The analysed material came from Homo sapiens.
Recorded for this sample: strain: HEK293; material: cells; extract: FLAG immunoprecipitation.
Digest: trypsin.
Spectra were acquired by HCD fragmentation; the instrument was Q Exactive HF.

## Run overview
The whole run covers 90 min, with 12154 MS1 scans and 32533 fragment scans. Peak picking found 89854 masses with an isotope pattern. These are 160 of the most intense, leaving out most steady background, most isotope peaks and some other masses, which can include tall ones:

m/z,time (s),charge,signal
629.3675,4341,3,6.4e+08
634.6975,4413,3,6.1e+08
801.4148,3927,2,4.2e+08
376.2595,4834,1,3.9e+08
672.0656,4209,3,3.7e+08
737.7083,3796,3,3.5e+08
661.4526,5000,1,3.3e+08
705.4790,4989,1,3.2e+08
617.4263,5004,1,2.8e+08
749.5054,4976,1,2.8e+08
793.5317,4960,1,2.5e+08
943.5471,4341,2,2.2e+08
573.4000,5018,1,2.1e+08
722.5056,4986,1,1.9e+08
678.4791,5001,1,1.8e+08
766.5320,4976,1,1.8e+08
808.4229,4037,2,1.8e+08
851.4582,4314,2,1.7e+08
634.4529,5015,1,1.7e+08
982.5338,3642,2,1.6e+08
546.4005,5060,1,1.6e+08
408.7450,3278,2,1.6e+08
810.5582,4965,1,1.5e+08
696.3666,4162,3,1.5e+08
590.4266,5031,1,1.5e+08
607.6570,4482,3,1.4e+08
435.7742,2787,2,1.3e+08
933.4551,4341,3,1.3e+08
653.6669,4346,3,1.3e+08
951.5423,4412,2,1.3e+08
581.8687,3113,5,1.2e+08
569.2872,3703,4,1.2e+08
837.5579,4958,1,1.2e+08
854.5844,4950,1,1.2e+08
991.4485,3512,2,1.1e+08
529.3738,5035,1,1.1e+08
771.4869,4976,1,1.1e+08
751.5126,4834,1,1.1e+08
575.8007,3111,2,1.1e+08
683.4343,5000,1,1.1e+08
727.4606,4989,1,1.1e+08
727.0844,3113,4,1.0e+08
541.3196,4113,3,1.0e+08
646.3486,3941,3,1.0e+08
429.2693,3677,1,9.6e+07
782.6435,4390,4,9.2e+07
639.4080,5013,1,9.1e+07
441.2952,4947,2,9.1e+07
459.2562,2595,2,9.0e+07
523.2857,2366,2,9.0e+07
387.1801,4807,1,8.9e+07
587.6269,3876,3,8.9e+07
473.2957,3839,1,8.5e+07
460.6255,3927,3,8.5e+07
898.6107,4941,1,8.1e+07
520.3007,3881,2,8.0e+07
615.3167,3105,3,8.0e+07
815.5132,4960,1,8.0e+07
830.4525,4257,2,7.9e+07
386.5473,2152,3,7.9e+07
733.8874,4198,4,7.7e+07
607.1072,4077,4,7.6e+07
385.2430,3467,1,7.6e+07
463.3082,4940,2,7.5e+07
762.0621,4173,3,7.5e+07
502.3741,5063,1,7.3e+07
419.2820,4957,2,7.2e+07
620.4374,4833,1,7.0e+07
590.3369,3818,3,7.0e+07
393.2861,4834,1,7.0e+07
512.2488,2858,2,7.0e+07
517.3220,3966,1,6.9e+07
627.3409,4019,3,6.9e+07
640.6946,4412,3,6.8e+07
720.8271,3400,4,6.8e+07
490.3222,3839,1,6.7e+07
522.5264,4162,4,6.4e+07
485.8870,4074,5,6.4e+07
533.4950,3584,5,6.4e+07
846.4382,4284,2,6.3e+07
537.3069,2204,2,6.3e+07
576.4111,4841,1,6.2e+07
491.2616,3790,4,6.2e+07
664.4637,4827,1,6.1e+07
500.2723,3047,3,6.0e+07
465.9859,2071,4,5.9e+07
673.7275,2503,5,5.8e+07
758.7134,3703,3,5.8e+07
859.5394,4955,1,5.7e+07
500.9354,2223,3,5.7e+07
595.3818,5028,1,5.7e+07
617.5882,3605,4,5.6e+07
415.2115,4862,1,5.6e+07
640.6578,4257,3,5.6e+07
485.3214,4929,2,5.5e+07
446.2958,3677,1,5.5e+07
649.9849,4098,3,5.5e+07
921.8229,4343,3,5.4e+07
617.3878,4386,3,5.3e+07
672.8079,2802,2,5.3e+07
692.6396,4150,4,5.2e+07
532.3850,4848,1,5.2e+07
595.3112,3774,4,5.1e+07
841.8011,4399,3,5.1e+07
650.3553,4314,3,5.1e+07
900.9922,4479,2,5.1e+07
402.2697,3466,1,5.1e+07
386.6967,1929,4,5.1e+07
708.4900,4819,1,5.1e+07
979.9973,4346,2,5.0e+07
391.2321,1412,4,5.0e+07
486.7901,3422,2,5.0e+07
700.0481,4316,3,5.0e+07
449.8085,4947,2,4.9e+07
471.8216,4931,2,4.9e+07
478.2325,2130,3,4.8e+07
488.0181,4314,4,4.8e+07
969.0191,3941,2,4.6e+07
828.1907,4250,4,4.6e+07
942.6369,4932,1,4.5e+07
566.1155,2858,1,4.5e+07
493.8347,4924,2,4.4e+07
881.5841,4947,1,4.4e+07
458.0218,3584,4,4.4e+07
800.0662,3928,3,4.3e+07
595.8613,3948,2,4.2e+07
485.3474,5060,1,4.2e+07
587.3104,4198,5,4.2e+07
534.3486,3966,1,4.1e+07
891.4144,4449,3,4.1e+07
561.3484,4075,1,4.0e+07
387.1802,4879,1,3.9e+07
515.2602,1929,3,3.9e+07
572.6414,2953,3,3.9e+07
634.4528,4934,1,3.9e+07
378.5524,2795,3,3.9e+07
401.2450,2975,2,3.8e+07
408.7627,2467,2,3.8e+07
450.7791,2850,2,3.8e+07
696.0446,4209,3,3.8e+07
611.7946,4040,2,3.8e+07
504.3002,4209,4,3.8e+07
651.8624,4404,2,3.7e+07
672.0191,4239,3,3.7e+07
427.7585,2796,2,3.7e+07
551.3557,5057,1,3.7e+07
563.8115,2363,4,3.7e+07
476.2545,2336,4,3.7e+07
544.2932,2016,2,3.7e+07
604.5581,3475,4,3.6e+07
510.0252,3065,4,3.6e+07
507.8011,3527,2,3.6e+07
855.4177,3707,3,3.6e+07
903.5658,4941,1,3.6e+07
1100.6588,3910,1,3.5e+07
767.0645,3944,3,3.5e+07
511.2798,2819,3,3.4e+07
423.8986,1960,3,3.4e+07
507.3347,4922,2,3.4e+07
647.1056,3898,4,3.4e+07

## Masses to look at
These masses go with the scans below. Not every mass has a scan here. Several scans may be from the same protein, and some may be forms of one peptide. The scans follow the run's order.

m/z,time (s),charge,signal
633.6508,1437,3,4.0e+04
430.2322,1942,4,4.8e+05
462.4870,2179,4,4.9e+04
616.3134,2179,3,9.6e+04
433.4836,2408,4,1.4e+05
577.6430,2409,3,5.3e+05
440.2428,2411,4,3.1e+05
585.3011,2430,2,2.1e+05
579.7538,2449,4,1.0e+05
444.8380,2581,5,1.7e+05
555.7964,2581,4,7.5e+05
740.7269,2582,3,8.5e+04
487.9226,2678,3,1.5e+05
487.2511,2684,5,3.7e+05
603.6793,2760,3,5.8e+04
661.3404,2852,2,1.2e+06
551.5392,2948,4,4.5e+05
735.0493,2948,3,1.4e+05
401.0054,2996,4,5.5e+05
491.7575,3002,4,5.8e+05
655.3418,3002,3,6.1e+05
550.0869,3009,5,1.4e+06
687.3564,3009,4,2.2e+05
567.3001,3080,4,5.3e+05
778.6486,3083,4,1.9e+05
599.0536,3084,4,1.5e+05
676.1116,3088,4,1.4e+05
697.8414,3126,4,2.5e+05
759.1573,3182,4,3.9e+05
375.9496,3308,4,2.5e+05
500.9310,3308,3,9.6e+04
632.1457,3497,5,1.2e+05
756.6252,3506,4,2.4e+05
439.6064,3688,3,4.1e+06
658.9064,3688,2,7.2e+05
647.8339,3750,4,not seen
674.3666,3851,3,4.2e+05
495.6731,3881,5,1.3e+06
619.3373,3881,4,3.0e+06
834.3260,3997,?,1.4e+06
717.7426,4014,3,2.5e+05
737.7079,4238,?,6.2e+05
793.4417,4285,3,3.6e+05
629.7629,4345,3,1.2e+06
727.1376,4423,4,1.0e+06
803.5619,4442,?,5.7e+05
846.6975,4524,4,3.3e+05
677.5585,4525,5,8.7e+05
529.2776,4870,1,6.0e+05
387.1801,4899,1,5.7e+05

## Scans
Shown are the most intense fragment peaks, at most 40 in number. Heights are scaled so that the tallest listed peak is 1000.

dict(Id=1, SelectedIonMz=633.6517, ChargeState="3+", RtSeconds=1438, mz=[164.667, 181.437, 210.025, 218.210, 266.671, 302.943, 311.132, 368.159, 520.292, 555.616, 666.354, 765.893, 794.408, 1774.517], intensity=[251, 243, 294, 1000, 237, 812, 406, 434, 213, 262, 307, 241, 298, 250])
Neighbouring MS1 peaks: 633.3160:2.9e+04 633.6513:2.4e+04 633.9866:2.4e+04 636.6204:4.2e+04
Marked peaks:
y12++	666.354
b7	794.408
y14-NH3++	765.893
Proposed sequence: VDHDTIIDATKC[Carbamidomethyl]GNLAR, probability 0.60
Protein: Histone-lysine N-methyltransferase SETD1A (SETD1A, O15047), if the peptide is right

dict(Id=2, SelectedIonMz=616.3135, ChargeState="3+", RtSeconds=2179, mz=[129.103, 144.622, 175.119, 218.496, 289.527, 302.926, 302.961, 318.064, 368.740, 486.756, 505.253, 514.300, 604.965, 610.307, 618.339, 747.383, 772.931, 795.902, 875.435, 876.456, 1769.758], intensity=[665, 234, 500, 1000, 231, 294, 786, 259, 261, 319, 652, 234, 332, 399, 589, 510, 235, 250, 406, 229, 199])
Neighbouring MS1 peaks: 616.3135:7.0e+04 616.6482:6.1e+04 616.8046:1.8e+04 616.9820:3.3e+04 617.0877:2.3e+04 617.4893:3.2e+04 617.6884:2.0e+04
Marked peaks:
y1	175.119
y4	505.253
y5	618.339
y6	747.383
y7	875.435
y13++	795.902
b8++	486.756
parent-H2O+++	610.307
Proposed sequence: QKAKEMQQQELAQMR, probability 0.90
Protein: Transcription initiation factor TFIID subunit 4 (TAF4, O00268)

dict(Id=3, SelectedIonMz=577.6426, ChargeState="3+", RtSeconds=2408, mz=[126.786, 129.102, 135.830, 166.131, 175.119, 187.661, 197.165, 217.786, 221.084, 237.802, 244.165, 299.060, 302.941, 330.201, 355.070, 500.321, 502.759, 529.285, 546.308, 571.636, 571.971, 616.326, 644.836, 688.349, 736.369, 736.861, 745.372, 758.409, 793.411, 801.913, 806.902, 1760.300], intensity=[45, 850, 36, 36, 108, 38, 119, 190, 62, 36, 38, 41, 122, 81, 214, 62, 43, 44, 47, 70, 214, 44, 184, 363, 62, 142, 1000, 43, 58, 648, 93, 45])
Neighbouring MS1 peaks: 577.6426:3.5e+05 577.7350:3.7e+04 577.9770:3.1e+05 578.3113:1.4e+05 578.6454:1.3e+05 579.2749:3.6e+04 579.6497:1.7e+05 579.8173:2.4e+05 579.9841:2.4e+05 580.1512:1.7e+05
Marked peaks:
y1	175.119
y5	546.308
y6++	330.201
y9++	502.759
y12++	616.326
y13++	644.836
y14++	688.349
y15++	745.372
y16++	801.913
y5-NH3	529.285
y15-H2O++	736.369
y15-NH3++	736.861
parent-H2O+++	571.636
parent-NH3+++	571.971
Proposed sequence: KLNSGGGLSEELGSARR, probability 0.99
Protein: Histone-lysine N-methyltransferase EHMT2 (EHMT2, Q96KQ7)

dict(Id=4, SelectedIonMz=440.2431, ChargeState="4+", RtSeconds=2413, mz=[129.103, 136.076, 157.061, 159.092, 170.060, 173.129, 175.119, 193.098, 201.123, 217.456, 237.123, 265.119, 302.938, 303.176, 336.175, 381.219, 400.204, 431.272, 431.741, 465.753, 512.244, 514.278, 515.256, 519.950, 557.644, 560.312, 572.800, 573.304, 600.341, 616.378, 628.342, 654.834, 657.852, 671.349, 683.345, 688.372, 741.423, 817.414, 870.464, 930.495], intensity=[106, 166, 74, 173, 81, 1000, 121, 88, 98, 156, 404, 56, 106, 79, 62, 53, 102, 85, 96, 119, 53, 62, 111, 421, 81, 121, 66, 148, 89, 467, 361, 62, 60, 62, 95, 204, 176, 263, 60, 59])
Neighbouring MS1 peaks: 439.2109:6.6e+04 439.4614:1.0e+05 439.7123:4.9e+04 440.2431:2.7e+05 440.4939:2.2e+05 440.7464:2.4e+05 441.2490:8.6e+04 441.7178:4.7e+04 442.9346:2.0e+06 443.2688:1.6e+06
Marked peaks:
y1	175.119
y2	303.176
y3	431.272
y4	560.312
y5	688.372
y6	817.414
y7	930.495
y7++	465.753
y11++	657.852
y13+++	519.950
y14+++	557.644
b2	201.123
b6	628.342
y5-NH3	671.349
y5-NH3++	336.175
y6-H2O++	400.204
a2	173.129
a6	600.341
Proposed sequence: SLSRPSSLIEQEKQR, probability 0.98
Protein: A-kinase anchor protein 13 (AKAP13, Q12802)

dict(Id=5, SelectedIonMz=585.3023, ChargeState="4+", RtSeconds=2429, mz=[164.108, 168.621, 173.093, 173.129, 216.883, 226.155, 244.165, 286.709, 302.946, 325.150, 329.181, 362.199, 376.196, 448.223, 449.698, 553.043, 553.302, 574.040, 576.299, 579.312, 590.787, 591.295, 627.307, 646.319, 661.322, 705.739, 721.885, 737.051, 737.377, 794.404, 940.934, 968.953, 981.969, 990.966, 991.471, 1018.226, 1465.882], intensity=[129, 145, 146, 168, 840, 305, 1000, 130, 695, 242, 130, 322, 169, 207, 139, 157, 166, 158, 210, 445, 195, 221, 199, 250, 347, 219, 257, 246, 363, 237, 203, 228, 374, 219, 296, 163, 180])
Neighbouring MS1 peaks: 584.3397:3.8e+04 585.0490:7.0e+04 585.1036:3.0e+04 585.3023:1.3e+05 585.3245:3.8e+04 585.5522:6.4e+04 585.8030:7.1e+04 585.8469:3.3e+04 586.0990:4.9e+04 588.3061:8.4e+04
Marked peaks:
y2	244.165
y10++	579.312
y13++	721.885
y20+++	737.051
b7++	376.196
b9++	448.223
b12++	590.787
b18+++	627.307
b19++	990.966
y2-H2O	226.155
b19-H2O++	981.969
b19++ 13C	991.471
Proposed sequence: GATERVHGSLGDTPRSEETLPK selected as M+1, probability 0.90
Protein: Histone-lysine N-methyltransferase EHMT2 (EHMT2, Q96KQ7)

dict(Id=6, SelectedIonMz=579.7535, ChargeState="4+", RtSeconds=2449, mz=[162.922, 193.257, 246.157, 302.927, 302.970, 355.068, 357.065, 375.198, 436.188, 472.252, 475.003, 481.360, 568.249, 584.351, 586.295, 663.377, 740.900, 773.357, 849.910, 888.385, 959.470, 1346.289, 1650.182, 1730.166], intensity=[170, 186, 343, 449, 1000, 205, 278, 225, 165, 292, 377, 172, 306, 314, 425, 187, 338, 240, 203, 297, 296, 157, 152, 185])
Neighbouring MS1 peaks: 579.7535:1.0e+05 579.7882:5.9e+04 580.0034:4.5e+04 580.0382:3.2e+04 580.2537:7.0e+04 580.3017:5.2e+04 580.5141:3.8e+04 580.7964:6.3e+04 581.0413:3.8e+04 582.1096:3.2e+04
Marked peaks:
y2	246.157
y3	375.198
y4	472.252
y6	586.295
b7	773.357
b8	888.385
b8-NH3++	436.188
Proposed sequence: GLRAEMDDMKDHGGGC[Carbamidomethyl]GGPEAR, probability 0.90
Protein: Microtubule cross-linking factor 2 (MTCL2, O94964)

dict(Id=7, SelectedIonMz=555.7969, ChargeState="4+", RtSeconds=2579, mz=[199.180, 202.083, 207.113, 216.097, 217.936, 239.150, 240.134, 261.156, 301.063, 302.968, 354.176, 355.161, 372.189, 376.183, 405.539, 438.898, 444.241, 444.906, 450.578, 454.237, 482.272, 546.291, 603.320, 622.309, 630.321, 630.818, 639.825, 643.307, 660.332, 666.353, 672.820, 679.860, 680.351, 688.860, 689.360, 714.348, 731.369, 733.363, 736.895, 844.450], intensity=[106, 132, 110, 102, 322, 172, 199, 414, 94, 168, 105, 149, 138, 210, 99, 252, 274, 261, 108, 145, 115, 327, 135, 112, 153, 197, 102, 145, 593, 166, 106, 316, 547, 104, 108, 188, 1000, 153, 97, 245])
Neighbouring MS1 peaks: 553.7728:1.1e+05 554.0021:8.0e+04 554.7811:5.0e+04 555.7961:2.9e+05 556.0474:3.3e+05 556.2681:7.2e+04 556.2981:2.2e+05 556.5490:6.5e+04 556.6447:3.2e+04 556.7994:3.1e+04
Marked peaks:
y2	261.156
y3	376.183
y5	546.291
y6	660.332
y7	731.369
y8	844.450
b3	372.189
b12++	688.860
y6-NH3	643.307
y7-NH3	714.348
b2-H2O	239.150
b2-NH3	240.134
b3-H2O	354.176
b3-NH3	355.161
b11-H2O++	630.321
b11-NH3++	630.818
b12-H2O++	679.860
b12-NH3++	680.351
b13-NH3++	736.895
int(SQ)	216.097
b12++ 13C	689.360
Proposed sequence: QKDVKDGKYSQVLANGLDNK, probability 0.90
Protein: Small ribosomal subunit protein uS13 (RPS18, P62269)

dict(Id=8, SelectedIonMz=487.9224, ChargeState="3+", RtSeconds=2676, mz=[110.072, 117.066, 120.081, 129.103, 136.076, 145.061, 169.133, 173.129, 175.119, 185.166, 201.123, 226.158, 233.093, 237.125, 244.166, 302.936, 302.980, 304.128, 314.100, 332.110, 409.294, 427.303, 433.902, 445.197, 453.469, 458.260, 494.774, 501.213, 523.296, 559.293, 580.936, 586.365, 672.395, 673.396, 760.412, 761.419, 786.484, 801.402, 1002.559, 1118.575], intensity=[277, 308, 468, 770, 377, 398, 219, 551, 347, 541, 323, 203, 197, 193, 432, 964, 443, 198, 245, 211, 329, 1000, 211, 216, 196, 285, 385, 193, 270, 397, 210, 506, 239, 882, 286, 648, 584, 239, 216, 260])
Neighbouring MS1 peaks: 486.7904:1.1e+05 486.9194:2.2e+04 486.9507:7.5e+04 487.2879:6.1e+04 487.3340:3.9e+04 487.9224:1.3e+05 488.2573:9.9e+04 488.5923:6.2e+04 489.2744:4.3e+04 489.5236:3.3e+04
Marked peaks:
y1	175.119
y5	586.365
y6	673.396
y7	786.484
y8++	458.260
y9	1002.559
y10++	559.293
b2	145.061
a2	117.066
int(DSE-H2O)	314.100
int(DSE)	332.110
Proposed sequence: SGSLDSELSVSPKR, probability 0.99
Protein: A-kinase anchor protein 13 (AKAP13, Q12802)

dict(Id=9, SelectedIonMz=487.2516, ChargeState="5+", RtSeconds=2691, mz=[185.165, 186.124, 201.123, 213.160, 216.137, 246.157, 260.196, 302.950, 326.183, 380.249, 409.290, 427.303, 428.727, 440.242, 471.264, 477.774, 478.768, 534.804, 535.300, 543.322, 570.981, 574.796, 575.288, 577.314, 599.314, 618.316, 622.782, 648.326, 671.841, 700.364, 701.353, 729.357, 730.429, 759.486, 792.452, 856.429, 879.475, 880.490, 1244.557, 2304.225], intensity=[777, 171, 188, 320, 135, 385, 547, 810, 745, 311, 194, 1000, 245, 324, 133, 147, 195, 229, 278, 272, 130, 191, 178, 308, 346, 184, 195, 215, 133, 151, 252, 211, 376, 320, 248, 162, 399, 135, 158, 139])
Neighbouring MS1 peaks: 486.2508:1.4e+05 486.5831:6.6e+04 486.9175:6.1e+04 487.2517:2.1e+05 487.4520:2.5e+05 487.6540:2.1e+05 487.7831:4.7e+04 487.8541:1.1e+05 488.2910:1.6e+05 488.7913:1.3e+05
Marked peaks:
y2	260.196
y5	577.314
y7	792.452
y8	879.475
y8++	440.242
y9+++	326.183
y11++	574.796
y12++	618.316
b2	213.160
b8++	477.774
b9++	534.804
b10++	599.314
b18+++	648.326
a2	185.165
int(LS)	201.123
int(SK)	216.137
Proposed sequence: VLSKEFHLNESGDPSSKSTEIK, probability 0.99
Protein: Protein SET (SET, Q01105)

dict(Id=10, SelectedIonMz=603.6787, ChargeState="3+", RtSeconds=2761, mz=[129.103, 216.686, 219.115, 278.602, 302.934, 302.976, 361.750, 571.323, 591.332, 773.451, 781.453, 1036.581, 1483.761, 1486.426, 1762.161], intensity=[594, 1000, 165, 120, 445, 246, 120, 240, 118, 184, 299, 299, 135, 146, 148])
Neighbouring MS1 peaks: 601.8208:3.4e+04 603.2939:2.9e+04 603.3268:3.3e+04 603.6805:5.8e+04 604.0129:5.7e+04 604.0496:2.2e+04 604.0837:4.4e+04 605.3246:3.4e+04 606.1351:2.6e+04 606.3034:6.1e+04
Marked peaks:
y5	571.323
y7	781.453
y10	1036.581
b8	773.451
Proposed sequence: KASSTAKVPASPLPGLER, probability 0.60
Protein: Serine/threonine-protein kinase MARK2 (MARK2, Q7KZI7), if the peptide is right

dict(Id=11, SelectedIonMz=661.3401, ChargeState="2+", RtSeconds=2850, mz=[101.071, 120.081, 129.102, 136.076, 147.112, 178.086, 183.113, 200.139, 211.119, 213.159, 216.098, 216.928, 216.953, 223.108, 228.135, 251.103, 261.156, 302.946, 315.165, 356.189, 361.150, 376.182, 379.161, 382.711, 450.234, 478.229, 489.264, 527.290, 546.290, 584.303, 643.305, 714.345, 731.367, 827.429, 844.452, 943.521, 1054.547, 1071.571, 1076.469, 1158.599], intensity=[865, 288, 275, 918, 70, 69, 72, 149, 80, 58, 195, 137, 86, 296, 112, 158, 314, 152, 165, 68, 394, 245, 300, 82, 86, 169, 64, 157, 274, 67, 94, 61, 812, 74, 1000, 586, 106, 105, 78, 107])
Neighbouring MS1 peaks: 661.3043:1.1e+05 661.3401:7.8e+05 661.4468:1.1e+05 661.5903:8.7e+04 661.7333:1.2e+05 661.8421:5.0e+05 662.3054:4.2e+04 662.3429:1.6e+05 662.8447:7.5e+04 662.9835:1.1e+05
Relative to scan 7, the neutral mass is about 898.49 Da lighter. The peaks in common include scan 7's y2, y3, y5, y7 and y8.
Marked peaks:
y1	147.112
y2	261.156
y3	376.182
y4	489.264
y5	546.290
y7	731.367
y8	844.452
y9	943.521
y10	1071.571
y11	1158.599
b2	251.103
b3	379.161
b4	478.229
y1-H2O	129.102
y6-NH3	643.305
y7-NH3	714.345
y8-NH3	827.429
y10-NH3	1054.547
y10-H2O++	527.290
b3-H2O	361.150
a2	223.108
a4	450.234
int(QV-CO)	200.139
int(VL)	213.159
int(SQ)	216.098
int(QV)	228.135
int(SQV)	315.165
int(LANG)	356.189
immonium Q	101.071
immonium Y	136.076
Proposed sequence: YSQVLANGLDNK, probability 0.99
Protein: Small ribosomal subunit protein uS13 (RPS18, P62269)

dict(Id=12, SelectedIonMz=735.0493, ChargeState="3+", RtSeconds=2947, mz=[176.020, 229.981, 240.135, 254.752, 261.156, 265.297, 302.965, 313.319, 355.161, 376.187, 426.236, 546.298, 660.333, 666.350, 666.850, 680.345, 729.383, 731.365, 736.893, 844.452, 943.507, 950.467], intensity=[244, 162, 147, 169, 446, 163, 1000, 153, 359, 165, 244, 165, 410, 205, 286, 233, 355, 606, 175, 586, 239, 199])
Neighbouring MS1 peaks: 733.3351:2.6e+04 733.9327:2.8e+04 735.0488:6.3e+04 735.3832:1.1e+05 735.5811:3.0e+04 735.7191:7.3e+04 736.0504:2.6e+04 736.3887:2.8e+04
Relative to scan 7, the neutral mass is about 17.03 Da lighter. Recurring here: scan 7's y2, y3, y5, y6, y7 and y8. Moved by the same mass, divided by the ion's charge: scan 7's b3 to 355.161, b12++ to 680.345.
Marked peaks:
y2	261.156
y3	376.187
y5	546.298
y6	660.333
y7	731.365
y8	844.452
y9	943.507
b2	240.135
b3	355.161
b12++	680.345
b13++	736.893
parent-NH3+++	729.383
Proposed sequence: [Gln->pyro-Glu]-QKDVKDGKYSQVLANGLDNK, probability 0.90
Protein: Small ribosomal subunit protein uS13 (RPS18, P62269)

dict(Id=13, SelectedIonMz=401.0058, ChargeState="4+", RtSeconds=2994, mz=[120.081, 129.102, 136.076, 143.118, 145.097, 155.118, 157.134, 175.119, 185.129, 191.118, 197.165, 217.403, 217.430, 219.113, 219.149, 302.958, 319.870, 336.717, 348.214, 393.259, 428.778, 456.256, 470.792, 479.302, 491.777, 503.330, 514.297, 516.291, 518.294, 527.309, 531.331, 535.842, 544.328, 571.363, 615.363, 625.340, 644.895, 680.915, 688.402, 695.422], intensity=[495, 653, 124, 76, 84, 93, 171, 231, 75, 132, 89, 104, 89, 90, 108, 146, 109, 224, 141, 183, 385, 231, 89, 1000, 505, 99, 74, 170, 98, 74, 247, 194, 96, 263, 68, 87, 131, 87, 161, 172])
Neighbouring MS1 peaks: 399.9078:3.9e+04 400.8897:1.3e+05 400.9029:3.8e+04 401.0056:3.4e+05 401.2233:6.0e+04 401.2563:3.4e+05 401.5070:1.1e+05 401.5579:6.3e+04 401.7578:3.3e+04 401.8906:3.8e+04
Marked peaks:
y1	175.119
y5	544.328
y6++	336.717
y7++	393.259
y8++	428.778
y9++	479.302
y9+++	319.870
y10++	535.842
y11++	571.363
y12++	644.895
b5	531.331
y5-NH3	527.309
y9-NH3++	470.792
a5	503.330
int(IA-CO)	157.134
int(IA)	185.129
int(AF-CO)	191.118
int(AF)	219.113
immonium F	120.081
Proposed sequence: KIAFAITAIKGVGRR, probability 0.99
Protein: Small ribosomal subunit protein uS13 (RPS18, P62269)

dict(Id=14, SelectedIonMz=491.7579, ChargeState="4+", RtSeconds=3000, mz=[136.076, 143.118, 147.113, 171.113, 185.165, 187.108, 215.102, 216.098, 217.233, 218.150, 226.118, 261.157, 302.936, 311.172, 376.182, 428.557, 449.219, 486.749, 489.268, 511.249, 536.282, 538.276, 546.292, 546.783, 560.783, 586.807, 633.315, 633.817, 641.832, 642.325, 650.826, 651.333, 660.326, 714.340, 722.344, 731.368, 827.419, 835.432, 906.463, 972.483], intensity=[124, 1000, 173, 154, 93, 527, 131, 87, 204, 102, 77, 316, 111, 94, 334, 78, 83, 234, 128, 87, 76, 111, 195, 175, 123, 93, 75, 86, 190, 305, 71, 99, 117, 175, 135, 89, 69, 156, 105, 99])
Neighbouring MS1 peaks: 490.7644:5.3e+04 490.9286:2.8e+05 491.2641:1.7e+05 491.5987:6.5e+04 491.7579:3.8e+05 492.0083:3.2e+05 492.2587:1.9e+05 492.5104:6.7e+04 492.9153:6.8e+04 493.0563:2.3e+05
Against scan 7, this peptide measures about 256.16 Da lighter. Recurring here: that scan's y2, y3, y5, y6 and y7. Moved by the same mass, divided by the ion's charge: scan 7's b12++ to 560.783 (b10++ here).
Marked peaks:
y1	147.113
y2	261.157
y3	376.182
y4	489.268
y5	546.292
y6	660.326
y7	731.368
b2	215.102
b9++	511.249
b10++	560.783
y6-H2O	642.325
y7-NH3	714.340
y8-NH3	827.419
a2	187.108
int(GL-CO)	143.118
int(GL)	171.113
int(SQ)	216.098
immonium Y	136.076
Proposed sequence: DVKDGKYSQVLANGLDNK, probability 0.99
Protein: Small ribosomal subunit protein uS13 (RPS18, P62269)

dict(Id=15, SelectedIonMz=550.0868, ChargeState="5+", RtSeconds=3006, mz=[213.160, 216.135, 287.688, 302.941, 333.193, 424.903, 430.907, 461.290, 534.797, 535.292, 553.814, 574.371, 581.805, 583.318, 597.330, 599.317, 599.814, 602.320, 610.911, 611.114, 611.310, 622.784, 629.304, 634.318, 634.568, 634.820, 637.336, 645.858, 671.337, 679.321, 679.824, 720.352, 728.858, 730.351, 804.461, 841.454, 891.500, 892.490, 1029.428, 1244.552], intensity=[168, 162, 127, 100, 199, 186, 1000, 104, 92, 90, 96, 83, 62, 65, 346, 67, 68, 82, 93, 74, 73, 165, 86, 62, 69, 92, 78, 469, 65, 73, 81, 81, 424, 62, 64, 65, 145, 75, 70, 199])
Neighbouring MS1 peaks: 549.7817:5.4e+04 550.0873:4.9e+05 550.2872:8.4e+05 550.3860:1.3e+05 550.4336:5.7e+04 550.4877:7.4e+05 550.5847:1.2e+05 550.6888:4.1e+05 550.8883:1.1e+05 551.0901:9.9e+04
Compared with scan 9, this peptide measures about 314.18 Da heavier. Recurring here: scan 9's b2, b9++ and b10++. Moved by the same mass, divided by the ion's charge: that scan's y2 to 574.371 (y4 here), y5 to 891.500 (y7 here), y8++ to 597.330 (y10++ here), y9+++ to 430.907 (y11+++ here).
Marked peaks:
y2	333.193
y3	461.290
y4	574.371
y4++	287.688
y6	804.461
y7	891.500
y9++	553.814
y10++	597.330
y11++	645.858
y11+++	430.907
b2	213.160
b7	841.454
b9++	534.797
b10++	599.317
b12++	671.337
b13++	728.858
b11-NH3++	634.318
int(SK)	216.135
b10++ 13C	599.814
b11-NH3++ 13C	634.820
Proposed sequence: VLSKEFHLNESGDPSSKSTEIKWK, probability 0.99
Protein: Protein SET (SET, Q01105)

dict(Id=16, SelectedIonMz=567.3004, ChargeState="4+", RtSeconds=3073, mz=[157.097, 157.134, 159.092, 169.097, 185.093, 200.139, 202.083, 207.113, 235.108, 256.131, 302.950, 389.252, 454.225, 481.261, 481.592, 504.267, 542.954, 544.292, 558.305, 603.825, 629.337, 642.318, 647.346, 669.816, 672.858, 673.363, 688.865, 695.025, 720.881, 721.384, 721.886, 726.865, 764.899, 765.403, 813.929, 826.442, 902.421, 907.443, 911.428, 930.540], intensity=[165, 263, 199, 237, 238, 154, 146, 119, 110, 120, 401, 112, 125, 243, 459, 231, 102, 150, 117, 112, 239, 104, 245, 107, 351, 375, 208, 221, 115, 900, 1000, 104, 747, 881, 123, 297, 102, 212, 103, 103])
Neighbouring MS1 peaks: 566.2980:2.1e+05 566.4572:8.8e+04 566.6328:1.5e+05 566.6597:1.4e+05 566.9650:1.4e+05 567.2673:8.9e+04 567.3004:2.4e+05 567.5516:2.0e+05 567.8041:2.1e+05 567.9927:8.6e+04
Marked peaks:
y4	389.252
y9	930.540
y11++	603.825
y12++	647.346
y13++	720.881
b7	826.442
a2	157.134
Proposed sequence: AIIRENEFSFEDNAIKGGKK, probability 0.90
Protein: Chromodomain-helicase-DNA-binding protein 3 (CHD3, Q12873)

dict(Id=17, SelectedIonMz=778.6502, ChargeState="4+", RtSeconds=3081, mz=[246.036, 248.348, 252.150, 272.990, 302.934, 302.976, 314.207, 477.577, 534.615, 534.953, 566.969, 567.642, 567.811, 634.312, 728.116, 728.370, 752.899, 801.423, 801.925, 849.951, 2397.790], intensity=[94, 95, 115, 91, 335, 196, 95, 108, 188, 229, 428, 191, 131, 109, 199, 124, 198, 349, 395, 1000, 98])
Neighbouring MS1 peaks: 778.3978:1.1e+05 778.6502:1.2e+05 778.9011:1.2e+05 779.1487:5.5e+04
Marked peaks:
y10++	567.811
y14++	752.899
y15++	801.423
y15+++	534.615
y16++	849.951
y16+++	566.969
b3	314.207
y15+++ 13C	534.953
y15++ 13C	801.925
Proposed sequence: LLSMPGAQGAAAAGSEPPPATTSPEGQPKVHR selected as M+1, probability 0.60
Protein: Histone-lysine N-methyltransferase EHMT2 (EHMT2, Q96KQ7), if the peptide is right

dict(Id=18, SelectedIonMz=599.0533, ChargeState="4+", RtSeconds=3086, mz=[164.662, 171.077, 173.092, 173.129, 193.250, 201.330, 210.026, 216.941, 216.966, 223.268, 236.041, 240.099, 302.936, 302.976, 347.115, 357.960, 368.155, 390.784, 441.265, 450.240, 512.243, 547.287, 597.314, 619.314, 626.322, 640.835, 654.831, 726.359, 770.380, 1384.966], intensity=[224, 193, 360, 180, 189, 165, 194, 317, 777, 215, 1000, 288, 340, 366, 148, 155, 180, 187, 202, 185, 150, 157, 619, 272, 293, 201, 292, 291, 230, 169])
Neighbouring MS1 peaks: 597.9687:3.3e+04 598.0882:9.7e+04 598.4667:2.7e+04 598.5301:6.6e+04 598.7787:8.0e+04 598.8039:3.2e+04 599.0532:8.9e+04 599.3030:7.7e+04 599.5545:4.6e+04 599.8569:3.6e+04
Marked peaks: nothing assigned
Proposed sequence: not identified

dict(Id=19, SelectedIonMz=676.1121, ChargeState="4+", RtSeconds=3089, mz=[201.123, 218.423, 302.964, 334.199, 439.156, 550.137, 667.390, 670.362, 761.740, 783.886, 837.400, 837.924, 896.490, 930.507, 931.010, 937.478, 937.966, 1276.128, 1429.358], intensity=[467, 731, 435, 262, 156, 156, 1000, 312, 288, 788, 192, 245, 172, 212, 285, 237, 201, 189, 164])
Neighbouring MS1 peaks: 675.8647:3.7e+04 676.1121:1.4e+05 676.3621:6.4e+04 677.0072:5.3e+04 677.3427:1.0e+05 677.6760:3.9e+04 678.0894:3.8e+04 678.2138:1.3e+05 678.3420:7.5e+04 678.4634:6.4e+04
Marked peaks:
y6	667.390
y6++	334.199
y9	896.490
y19++	930.507
b2	201.123
b19-H2O++	937.478
b19-NH3++	937.966
y19++ 13C	931.010
Proposed sequence: TVAFPSTHPPRTAAPTTASAAPQGPLR selected as M+1, probability 0.60
Protein: E1A-binding protein p400 (EP400, Q96L91), if the peptide is right

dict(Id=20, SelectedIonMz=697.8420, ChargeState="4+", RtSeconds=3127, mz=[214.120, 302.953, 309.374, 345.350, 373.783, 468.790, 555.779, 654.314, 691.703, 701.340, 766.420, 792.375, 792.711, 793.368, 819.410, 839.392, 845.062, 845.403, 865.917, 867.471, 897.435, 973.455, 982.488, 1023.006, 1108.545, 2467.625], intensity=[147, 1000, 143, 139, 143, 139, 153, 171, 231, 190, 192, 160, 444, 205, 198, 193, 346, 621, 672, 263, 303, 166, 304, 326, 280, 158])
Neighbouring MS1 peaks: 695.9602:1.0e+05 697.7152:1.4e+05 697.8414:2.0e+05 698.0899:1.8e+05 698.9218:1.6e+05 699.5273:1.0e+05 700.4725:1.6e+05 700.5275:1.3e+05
Marked peaks:
y6	766.420
y7	867.471
y8	982.488
y9++	555.779
y11++	701.340
y14++	865.917
y17++	1023.006
y20+++	792.375
y22+++	845.062
int(GVG)	214.120
y20+++ 13C	792.711
y22+++ 13C	845.403
Proposed sequence: VGVGTC[Carbamidomethyl]GIADKPMTQYQDTSKYNVR, probability 0.90
Protein: Survival of motor neuron-related-splicing factor 30 (SMNDC1, O75940)

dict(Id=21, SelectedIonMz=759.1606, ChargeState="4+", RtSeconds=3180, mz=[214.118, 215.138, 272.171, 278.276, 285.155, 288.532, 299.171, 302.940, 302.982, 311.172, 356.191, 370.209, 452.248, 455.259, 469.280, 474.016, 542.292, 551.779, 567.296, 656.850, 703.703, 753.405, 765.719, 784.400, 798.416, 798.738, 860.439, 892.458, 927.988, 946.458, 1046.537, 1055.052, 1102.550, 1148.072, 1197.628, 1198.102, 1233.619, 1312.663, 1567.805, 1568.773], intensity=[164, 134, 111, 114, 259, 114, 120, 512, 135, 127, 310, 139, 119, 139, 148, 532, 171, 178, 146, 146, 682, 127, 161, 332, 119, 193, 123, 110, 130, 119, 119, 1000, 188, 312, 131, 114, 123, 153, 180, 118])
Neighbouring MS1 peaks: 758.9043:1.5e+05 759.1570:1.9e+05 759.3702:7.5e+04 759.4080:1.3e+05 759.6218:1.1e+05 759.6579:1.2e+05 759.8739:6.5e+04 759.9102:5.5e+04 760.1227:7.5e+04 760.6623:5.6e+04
Marked peaks:
y10	1102.550
y10++	551.779
y12	1312.663
y12++	656.850
y15	1567.805
y15++	784.400
y21++	1055.052
y21+++	703.703
y23++	1148.072
y23+++	765.719
y24++	1197.628
y24+++	798.738
b5	455.259
y21-NH3++	1046.537
int(VN)	214.118
int(AVN)	285.155
int(NAL)	299.171
int(AVNA)	356.191
int(NALA)	370.209
int(PGTASK)	542.292
Proposed sequence: VAVNALAVGEPGTASKPASPIGGPTQEEKTR selected as M+1, probability 0.60
Protein: E1A-binding protein p400 (EP400, Q96L91), if the peptide is right

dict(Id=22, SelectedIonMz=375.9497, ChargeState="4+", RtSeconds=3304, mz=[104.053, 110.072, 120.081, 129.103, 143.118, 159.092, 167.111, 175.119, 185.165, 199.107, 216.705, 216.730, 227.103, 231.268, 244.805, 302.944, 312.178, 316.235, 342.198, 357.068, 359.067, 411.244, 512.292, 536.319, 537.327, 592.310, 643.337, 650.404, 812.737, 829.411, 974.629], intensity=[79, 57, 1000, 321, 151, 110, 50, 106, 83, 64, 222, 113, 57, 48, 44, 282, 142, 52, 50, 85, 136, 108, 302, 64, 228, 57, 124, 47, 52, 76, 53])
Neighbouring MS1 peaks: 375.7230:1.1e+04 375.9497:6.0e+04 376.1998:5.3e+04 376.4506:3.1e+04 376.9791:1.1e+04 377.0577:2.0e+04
Marked peaks:
y1	175.119
y2	312.178
y3	411.244
y4	512.292
y5	643.337
y6	829.411
y9++	592.310
int(PE-CO)	199.107
int(PE)	227.103
immonium M	104.053
immonium H	110.072
immonium F	120.081
immonium W	159.092
Proposed sequence: FGIKPEWMTVHR, probability 0.99
Protein: Chromodomain-helicase-DNA-binding protein 3 (CHD3, Q12873)

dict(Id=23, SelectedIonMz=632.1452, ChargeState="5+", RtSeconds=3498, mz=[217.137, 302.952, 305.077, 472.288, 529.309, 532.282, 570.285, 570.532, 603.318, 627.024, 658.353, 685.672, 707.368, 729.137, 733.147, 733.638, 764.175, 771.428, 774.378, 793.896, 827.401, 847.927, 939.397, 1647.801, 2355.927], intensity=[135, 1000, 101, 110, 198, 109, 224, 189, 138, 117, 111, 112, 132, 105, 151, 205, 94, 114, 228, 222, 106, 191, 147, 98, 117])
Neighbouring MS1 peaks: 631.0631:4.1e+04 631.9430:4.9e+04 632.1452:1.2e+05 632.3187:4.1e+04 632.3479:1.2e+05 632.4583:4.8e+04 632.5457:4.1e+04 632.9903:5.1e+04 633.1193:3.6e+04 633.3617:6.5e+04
Marked peaks:
y4	532.282
y5	603.318
y7	827.401
y14++	793.896
Proposed sequence: ILEIGKKHGITELHPDVVSYVSHATQQR selected as M+1, probability 0.60
Protein: Transcription initiation factor TFIID subunit 4 (TAF4, O00268), if the peptide is right

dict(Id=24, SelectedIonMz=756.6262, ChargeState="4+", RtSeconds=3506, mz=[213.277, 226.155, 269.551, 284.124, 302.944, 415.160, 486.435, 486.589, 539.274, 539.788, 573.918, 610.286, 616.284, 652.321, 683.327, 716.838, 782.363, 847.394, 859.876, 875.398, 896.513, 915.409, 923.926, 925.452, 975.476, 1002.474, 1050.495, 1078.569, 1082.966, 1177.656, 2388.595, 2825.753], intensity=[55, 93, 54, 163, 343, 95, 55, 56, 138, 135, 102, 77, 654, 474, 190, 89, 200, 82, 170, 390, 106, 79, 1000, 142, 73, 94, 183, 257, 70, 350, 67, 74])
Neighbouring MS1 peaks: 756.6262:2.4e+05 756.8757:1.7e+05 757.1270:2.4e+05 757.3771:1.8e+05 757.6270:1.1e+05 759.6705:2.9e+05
Marked peaks:
y9++	539.274
y11++	652.321
y12++	716.838
y13++	782.363
y15++	875.398
y16++	923.926
y16+++	616.284
y19++	1050.495
b10	1078.569
b10++	539.788
b11	1177.656
y16-NH3++	915.409
int(PGE)	284.124
int(PLEDEV)	683.327
Proposed sequence: KIPLEDEVPGVPGEMEPEPGYRGDREK, probability 0.90
Protein: Chromodomain-helicase-DNA-binding protein 3 (CHD3, Q12873)

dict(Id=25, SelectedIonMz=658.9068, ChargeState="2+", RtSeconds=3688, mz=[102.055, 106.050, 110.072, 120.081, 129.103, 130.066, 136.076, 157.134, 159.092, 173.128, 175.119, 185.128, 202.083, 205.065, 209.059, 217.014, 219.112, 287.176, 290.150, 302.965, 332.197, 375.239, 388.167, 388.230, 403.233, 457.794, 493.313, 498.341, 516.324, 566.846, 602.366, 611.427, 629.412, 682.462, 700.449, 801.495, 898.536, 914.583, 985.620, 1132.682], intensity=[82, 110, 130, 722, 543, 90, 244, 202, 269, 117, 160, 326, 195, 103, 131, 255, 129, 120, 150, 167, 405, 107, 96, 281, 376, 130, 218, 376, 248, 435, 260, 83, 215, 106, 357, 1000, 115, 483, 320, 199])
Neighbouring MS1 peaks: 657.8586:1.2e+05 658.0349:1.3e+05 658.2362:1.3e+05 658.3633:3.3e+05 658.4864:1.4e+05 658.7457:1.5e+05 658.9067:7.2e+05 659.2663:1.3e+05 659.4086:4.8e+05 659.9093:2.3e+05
Marked peaks:
y1	175.119
y4	388.230
y6	629.412
y7	700.449
y9	914.583
y9++	457.794
y10	985.620
y10++	493.313
y11	1132.682
y11++	566.846
y12++	602.366
b2	185.128
b3	332.197
b4	403.233
b5	516.324
b8	801.495
a2	157.134
a4	375.239
int(AF)	219.112
int(AFA)	290.150
immonium F	120.081
Proposed sequence: IAFAITAIKGVGR, probability 0.99
Protein: Small ribosomal subunit protein uS13 (RPS18, P62269)

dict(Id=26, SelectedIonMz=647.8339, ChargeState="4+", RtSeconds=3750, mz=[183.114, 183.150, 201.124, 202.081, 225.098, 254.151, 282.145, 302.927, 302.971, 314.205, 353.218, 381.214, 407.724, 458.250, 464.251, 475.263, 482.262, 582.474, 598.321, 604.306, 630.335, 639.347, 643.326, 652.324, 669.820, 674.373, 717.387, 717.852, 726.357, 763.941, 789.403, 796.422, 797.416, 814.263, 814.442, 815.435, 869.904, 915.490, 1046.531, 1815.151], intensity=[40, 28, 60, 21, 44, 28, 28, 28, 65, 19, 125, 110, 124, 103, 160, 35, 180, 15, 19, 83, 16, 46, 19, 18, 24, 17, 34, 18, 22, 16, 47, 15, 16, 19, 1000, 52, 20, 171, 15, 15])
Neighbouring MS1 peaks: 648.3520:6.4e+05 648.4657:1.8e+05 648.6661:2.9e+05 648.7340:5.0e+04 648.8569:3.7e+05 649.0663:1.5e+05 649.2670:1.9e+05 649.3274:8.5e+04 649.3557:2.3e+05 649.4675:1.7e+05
Marked peaks:
y5	674.373
y7++	475.263
y20+++	796.422
b2	201.124
b3	314.205
b8++	464.251
b2-H2O	183.114
parent-NH3++++	643.326
Proposed sequence: TVLEHYALEDDPLAAFKQRQSR selected as M+1, probability 0.45
Protein: Mitochondrial import inner membrane translocase subunit TIM50 (TIMM50, Q3ZCQ8), if the peptide is right

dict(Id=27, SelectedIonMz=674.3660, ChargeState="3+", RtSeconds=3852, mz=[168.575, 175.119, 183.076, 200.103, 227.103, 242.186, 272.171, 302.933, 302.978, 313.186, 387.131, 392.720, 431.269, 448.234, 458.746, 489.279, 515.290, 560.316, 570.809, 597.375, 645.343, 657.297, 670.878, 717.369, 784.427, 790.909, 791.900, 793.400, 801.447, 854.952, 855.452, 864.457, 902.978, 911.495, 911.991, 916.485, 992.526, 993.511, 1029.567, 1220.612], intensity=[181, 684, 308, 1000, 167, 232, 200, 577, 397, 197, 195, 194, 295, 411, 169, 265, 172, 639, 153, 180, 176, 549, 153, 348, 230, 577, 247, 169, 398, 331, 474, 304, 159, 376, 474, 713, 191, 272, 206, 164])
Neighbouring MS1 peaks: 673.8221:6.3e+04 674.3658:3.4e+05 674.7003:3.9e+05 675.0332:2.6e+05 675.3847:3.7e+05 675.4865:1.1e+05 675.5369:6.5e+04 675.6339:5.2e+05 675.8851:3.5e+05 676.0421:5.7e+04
Marked peaks:
y1	175.119
y3	431.269
y4	560.316
y6	801.447
y7	916.485
y7++	458.746
y8	1029.567
y8++	515.290
y11++	717.369
y12++	790.909
y13++	854.952
y14++	911.495
b2	200.103
b3	313.186
b7	864.457
b8	992.526
b10	1220.612
y6-NH3	784.427
y6-NH3++	392.720
y9-NH3++	570.809
y14-NH3++	902.978
b2-NH3	183.076
int(LK)	242.186
y13++ 13C	855.452
y14++ 13C	911.991
Proposed sequence: AQLKFFEQLDQIEKQR, probability 0.99
Protein: Transcription initiation factor TFIID subunit 4 (TAF4, O00268)

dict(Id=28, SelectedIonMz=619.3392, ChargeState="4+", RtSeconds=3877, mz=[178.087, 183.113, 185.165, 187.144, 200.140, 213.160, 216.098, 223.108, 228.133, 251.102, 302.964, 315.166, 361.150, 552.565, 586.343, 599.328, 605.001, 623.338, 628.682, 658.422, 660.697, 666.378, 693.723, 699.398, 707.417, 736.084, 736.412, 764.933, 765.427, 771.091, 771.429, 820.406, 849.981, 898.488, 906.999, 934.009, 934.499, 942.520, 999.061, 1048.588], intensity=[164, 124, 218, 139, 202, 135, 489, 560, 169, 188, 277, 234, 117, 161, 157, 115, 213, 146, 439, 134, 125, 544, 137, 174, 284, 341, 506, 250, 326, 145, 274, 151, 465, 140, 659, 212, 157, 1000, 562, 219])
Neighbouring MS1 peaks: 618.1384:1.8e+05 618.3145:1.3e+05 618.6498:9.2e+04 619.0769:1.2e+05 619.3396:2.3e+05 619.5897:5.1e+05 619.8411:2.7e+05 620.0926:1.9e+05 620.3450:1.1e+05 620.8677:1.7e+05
Marked peaks:
y5	658.422
y9++	586.343
y11++	707.417
y12++	764.933
y14++	849.981
y15++	906.999
y15+++	605.001
y16++	942.520
y16+++	628.682
y17++	999.061
y17+++	666.378
y18++	1048.588
y18+++	699.398
y20+++	771.091
b2	251.102
y3-NH3++	200.140
y15-NH3++	898.488
y16-NH3++	934.009
b3-H2O	361.150
a2	223.108
int(VL-CO)	185.165
int(VL)	213.160
int(SQ)	216.098
int(QV)	228.133
int(SQV)	315.166
y20+++ 13C	771.429
Proposed sequence: YSQVLANGLDNKLREDLERLK, probability 0.99
Protein: Small ribosomal subunit protein uS13 (RPS18, P62269)

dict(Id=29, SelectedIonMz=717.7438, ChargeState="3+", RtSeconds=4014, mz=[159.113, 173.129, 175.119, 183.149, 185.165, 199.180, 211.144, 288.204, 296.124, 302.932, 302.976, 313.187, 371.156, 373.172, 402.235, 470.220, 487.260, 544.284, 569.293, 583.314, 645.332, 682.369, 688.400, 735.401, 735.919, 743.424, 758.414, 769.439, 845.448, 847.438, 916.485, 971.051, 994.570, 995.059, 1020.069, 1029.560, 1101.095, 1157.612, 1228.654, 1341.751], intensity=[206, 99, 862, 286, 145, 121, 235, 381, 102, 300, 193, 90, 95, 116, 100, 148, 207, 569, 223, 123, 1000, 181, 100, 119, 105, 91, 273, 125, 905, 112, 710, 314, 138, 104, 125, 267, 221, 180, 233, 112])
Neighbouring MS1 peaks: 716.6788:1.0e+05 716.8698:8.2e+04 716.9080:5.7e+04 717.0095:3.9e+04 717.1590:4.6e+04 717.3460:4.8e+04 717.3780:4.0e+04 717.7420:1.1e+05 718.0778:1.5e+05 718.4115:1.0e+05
Marked peaks:
y1	175.119
y4	487.260
y5	544.284
y6	645.332
y7	758.414
y8	845.448
y9	916.485
y10	1029.560
y11	1157.612
y12	1228.654
y13	1341.751
y19++	971.051
b2	211.144
b6	583.314
b7	682.369
b14-H2O++	688.400
a2	183.149
int(IAQ)	313.187
int(PSGE)	371.156
int(SGEV)	373.172
int(PSGEVV)	569.293
Proposed sequence: LPSGEVVKIAQLASITGPQSR, probability 0.99
Protein: E1A-binding protein p400 (EP400, Q96L91)

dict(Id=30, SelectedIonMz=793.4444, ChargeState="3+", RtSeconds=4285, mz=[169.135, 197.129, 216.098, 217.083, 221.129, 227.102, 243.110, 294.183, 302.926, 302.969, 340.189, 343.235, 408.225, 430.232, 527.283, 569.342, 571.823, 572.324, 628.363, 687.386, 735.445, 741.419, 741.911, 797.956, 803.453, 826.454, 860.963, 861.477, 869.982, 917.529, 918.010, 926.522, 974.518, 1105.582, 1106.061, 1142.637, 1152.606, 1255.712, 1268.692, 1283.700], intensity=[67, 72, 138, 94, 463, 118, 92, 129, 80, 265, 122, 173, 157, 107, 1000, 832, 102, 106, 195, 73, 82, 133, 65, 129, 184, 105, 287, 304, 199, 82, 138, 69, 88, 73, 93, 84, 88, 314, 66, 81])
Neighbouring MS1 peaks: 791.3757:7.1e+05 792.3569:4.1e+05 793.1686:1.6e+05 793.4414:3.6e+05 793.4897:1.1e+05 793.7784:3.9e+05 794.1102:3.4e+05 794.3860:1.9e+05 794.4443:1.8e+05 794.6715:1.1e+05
Marked peaks:
y4	430.232
y5	527.283
b5	569.342
b7	803.453
b10	1142.637
b10++	571.823
b11	1255.712
b11++	628.363
b13++	741.419
b14++	797.956
b15++	826.454
b16++	869.982
b17++	926.522
y2-H2O	216.098
y2-NH3	217.083
y11-H2O	1105.582
b16-NH3++	861.477
b17-H2O++	917.529
b17-NH3++	918.010
int(PV-CO)	169.135
int(PV)	197.129
int(PE)	227.102
int(PPV)	294.183
int(PEL)	340.189
int(PPVN)	408.225
int(PHPELL)	687.386
b10++ 13C	572.324
Proposed sequence: LARLDPHPELLPELGSLPPVNT, probability 0.90
Protein: Histone-lysine N-methyltransferase EHMT2 (EHMT2, Q96KQ7)

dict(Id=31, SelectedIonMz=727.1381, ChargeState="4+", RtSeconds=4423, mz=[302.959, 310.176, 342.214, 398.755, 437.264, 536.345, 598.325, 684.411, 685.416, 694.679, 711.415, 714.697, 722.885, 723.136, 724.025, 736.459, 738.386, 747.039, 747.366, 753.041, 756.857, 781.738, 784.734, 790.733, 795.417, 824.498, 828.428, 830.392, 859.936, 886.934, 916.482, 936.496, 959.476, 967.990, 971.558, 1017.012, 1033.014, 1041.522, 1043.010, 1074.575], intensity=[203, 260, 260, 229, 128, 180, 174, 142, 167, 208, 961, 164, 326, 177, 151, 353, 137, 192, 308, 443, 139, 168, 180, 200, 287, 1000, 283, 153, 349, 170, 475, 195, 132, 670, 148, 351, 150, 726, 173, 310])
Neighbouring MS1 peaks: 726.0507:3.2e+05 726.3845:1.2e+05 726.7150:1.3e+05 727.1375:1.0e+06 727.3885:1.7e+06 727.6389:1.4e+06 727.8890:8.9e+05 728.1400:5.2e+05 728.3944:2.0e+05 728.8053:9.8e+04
Marked peaks:
y2	310.176
y4	536.345
y6	736.459
y7++	437.264
y12++	738.386
y13++	795.417
y14++	859.936
y15++	916.482
y16++	967.990
y17++	1041.522
y17+++	694.679
b5	598.325
b6	711.415
b7	824.498
b8	971.558
b9	1074.575
b17++	1017.012
b18+++	724.025
b19+++	753.041
b20+++	790.733
b21+++	828.428
y16-NH3++	959.476
y17-NH3++	1033.014
parent-NH3++++	722.885
parent-NH3++++ 13C	723.136
Proposed sequence: VNLRDLIFCLENERETSHSLLLYK, probability 0.99
Protein: Transcription initiation factor TFIID subunit 4 (TAF4, O00268)

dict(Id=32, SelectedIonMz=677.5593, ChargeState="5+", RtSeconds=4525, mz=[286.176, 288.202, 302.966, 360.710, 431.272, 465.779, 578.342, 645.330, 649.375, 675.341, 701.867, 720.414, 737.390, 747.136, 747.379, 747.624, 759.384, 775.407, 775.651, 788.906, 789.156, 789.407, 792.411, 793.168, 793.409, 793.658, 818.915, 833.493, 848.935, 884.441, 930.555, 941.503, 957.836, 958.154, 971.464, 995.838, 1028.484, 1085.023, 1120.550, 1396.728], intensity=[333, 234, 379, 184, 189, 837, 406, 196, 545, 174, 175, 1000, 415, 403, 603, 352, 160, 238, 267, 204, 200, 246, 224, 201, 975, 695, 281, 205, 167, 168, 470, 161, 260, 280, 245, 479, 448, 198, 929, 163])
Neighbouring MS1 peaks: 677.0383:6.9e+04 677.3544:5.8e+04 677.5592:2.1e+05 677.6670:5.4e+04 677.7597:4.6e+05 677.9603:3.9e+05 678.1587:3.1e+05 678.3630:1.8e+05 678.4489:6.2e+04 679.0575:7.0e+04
Marked peaks:
y3	431.272
y4	578.342
y5	649.375
y6	720.414
y6++	360.710
y7	833.493
y8	930.555
y8++	465.779
y11++	645.330
y12++	701.867
y13++	737.390
y14++	818.915
y25+++	957.836
y26+++	995.838
b3	286.176
Proposed sequence: TIALNGVEDVRTVLEHYALEDDPLAAFKQR, probability 0.90
Protein: Mitochondrial import inner membrane translocase subunit TIM50 (TIMM50, Q3ZCQ8)

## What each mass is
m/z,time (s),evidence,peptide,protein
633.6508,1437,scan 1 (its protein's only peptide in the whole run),VDHDTIIDATKC[Carbamidomethyl]GNLAR (uncertain),"SETD1A, if the peptide is right (rests on one peptide)"
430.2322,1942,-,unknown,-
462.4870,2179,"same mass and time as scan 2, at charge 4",QKAKEMQQQELAQMR,TAF4
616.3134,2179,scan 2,QKAKEMQQQELAQMR,TAF4
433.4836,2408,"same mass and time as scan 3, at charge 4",KLNSGGGLSEELGSARR,EHMT2
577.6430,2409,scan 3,KLNSGGGLSEELGSARR,EHMT2
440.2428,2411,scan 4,SLSRPSSLIEQEKQR,AKAP13
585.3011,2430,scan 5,GATERVHGSLGDTPRSEETLPK selected as M+1,EHMT2
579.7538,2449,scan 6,GLRAEMDDMKDHGGGC[Carbamidomethyl]GGPEAR,MTCL2
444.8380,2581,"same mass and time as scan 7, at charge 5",QKDVKDGKYSQVLANGLDNK,RPS18
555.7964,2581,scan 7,QKDVKDGKYSQVLANGLDNK,RPS18
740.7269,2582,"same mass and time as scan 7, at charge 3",QKDVKDGKYSQVLANGLDNK,RPS18
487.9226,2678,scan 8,SGSLDSELSVSPKR,AKAP13
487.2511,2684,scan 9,VLSKEFHLNESGDPSSKSTEIK,SET
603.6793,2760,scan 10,KASSTAKVPASPLPGLER (uncertain),"MARK2, if the peptide is right"
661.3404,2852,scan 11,YSQVLANGLDNK,RPS18
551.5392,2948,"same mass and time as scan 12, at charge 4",[Gln->pyro-Glu]-QKDVKDGKYSQVLANGLDNK,RPS18
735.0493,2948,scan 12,[Gln->pyro-Glu]-QKDVKDGKYSQVLANGLDNK,RPS18
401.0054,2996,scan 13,KIAFAITAIKGVGRR,RPS18
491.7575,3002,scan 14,DVKDGKYSQVLANGLDNK,RPS18
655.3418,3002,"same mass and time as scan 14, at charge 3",DVKDGKYSQVLANGLDNK,RPS18
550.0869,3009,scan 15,VLSKEFHLNESGDPSSKSTEIKWK,SET
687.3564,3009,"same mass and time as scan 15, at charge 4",VLSKEFHLNESGDPSSKSTEIKWK,SET
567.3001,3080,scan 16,AIIRENEFSFEDNAIKGGKK,CHD3
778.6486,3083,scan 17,LLSMPGAQGAAAAGSEPPPATTSPEGQPKVHR selected as M+1 (uncertain),"EHMT2, if the peptide is right"
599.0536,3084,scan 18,unknown,-
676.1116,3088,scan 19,TVAFPSTHPPRTAAPTTASAAPQGPLR selected as M+1 (uncertain),"EP400, if the peptide is right"
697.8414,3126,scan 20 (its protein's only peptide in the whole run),VGVGTC[Carbamidomethyl]GIADKPMTQYQDTSKYNVR,SMNDC1 (rests on one peptide)
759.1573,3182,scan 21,VAVNALAVGEPGTASKPASPIGGPTQEEKTR selected as M+1 (uncertain),"EP400, if the peptide is right"
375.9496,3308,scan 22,FGIKPEWMTVHR,CHD3
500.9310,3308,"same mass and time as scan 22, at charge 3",FGIKPEWMTVHR,CHD3
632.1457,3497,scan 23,ILEIGKKHGITELHPDVVSYVSHATQQR selected as M+1 (uncertain),"TAF4, if the peptide is right"
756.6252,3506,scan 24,KIPLEDEVPGVPGEMEPEPGYRGDREK,CHD3
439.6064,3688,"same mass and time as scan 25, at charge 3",IAFAITAIKGVGR,RPS18
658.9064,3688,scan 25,IAFAITAIKGVGR,RPS18
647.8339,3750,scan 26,TVLEHYALEDDPLAAFKQRQSR selected as M+1 (only a guess),"TIMM50, if the peptide is right"
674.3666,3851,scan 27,AQLKFFEQLDQIEKQR,TAF4
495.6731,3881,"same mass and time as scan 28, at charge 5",YSQVLANGLDNKLREDLERLK,RPS18
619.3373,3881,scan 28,YSQVLANGLDNKLREDLERLK,RPS18
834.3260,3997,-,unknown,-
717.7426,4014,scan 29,LPSGEVVKIAQLASITGPQSR,EP400
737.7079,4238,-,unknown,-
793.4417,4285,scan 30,LARLDPHPELLPELGSLPPVNT,EHMT2
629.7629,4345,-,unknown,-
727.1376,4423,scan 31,VNLRDLIFCLENERETSHSLLLYK,TAF4
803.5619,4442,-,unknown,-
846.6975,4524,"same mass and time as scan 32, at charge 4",TIALNGVEDVRTVLEHYALEDDPLAAFKQR,TIMM50
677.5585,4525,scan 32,TIALNGVEDVRTVLEHYALEDDPLAAFKQR,TIMM50
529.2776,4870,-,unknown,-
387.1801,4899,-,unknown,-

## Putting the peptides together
- Scans 2, 27 and 31: 3 peptides of Transcription initiation factor TFIID subunit 4 (TAF4, O00268). These scans cover residues 942-957, 986-1000 and 1058-1081 of its 1085 residues. Scan 23 may belong here too.
- Scans 3, 5 and 30: 3 peptides of Histone-lysine N-methyltransferase EHMT2 (EHMT2, Q96KQ7). These scans cover residues 32-53, 229-245 and 1189-1210 of its 1210 residues. Scan 17 may belong here too.
- Scans 4 and 8: 2 peptides of A-kinase anchor protein 13 (AKAP13, Q12802). These scans cover residues 2561-2575 and 2718-2731 of its 2813 residues.
- Scans 7, 11, 12, 13, 14, 25 and 28: 6 peptides of Small ribosomal subunit protein uS13 (RPS18, P62269). These scans cover residues 25-39 and 87-115 of its 152 residues.
- Scans 9 and 15: 2 peptides of Protein SET (SET, Q01105). These scans cover residues 151-174 of its 290 residues.
- Scans 16, 22 and 24: 3 peptides of Chromodomain-helicase-DNA-binding protein 3 (CHD3, Q12873). These scans cover residues 624-635, 824-843 and 1614-1640 of its 2000 residues.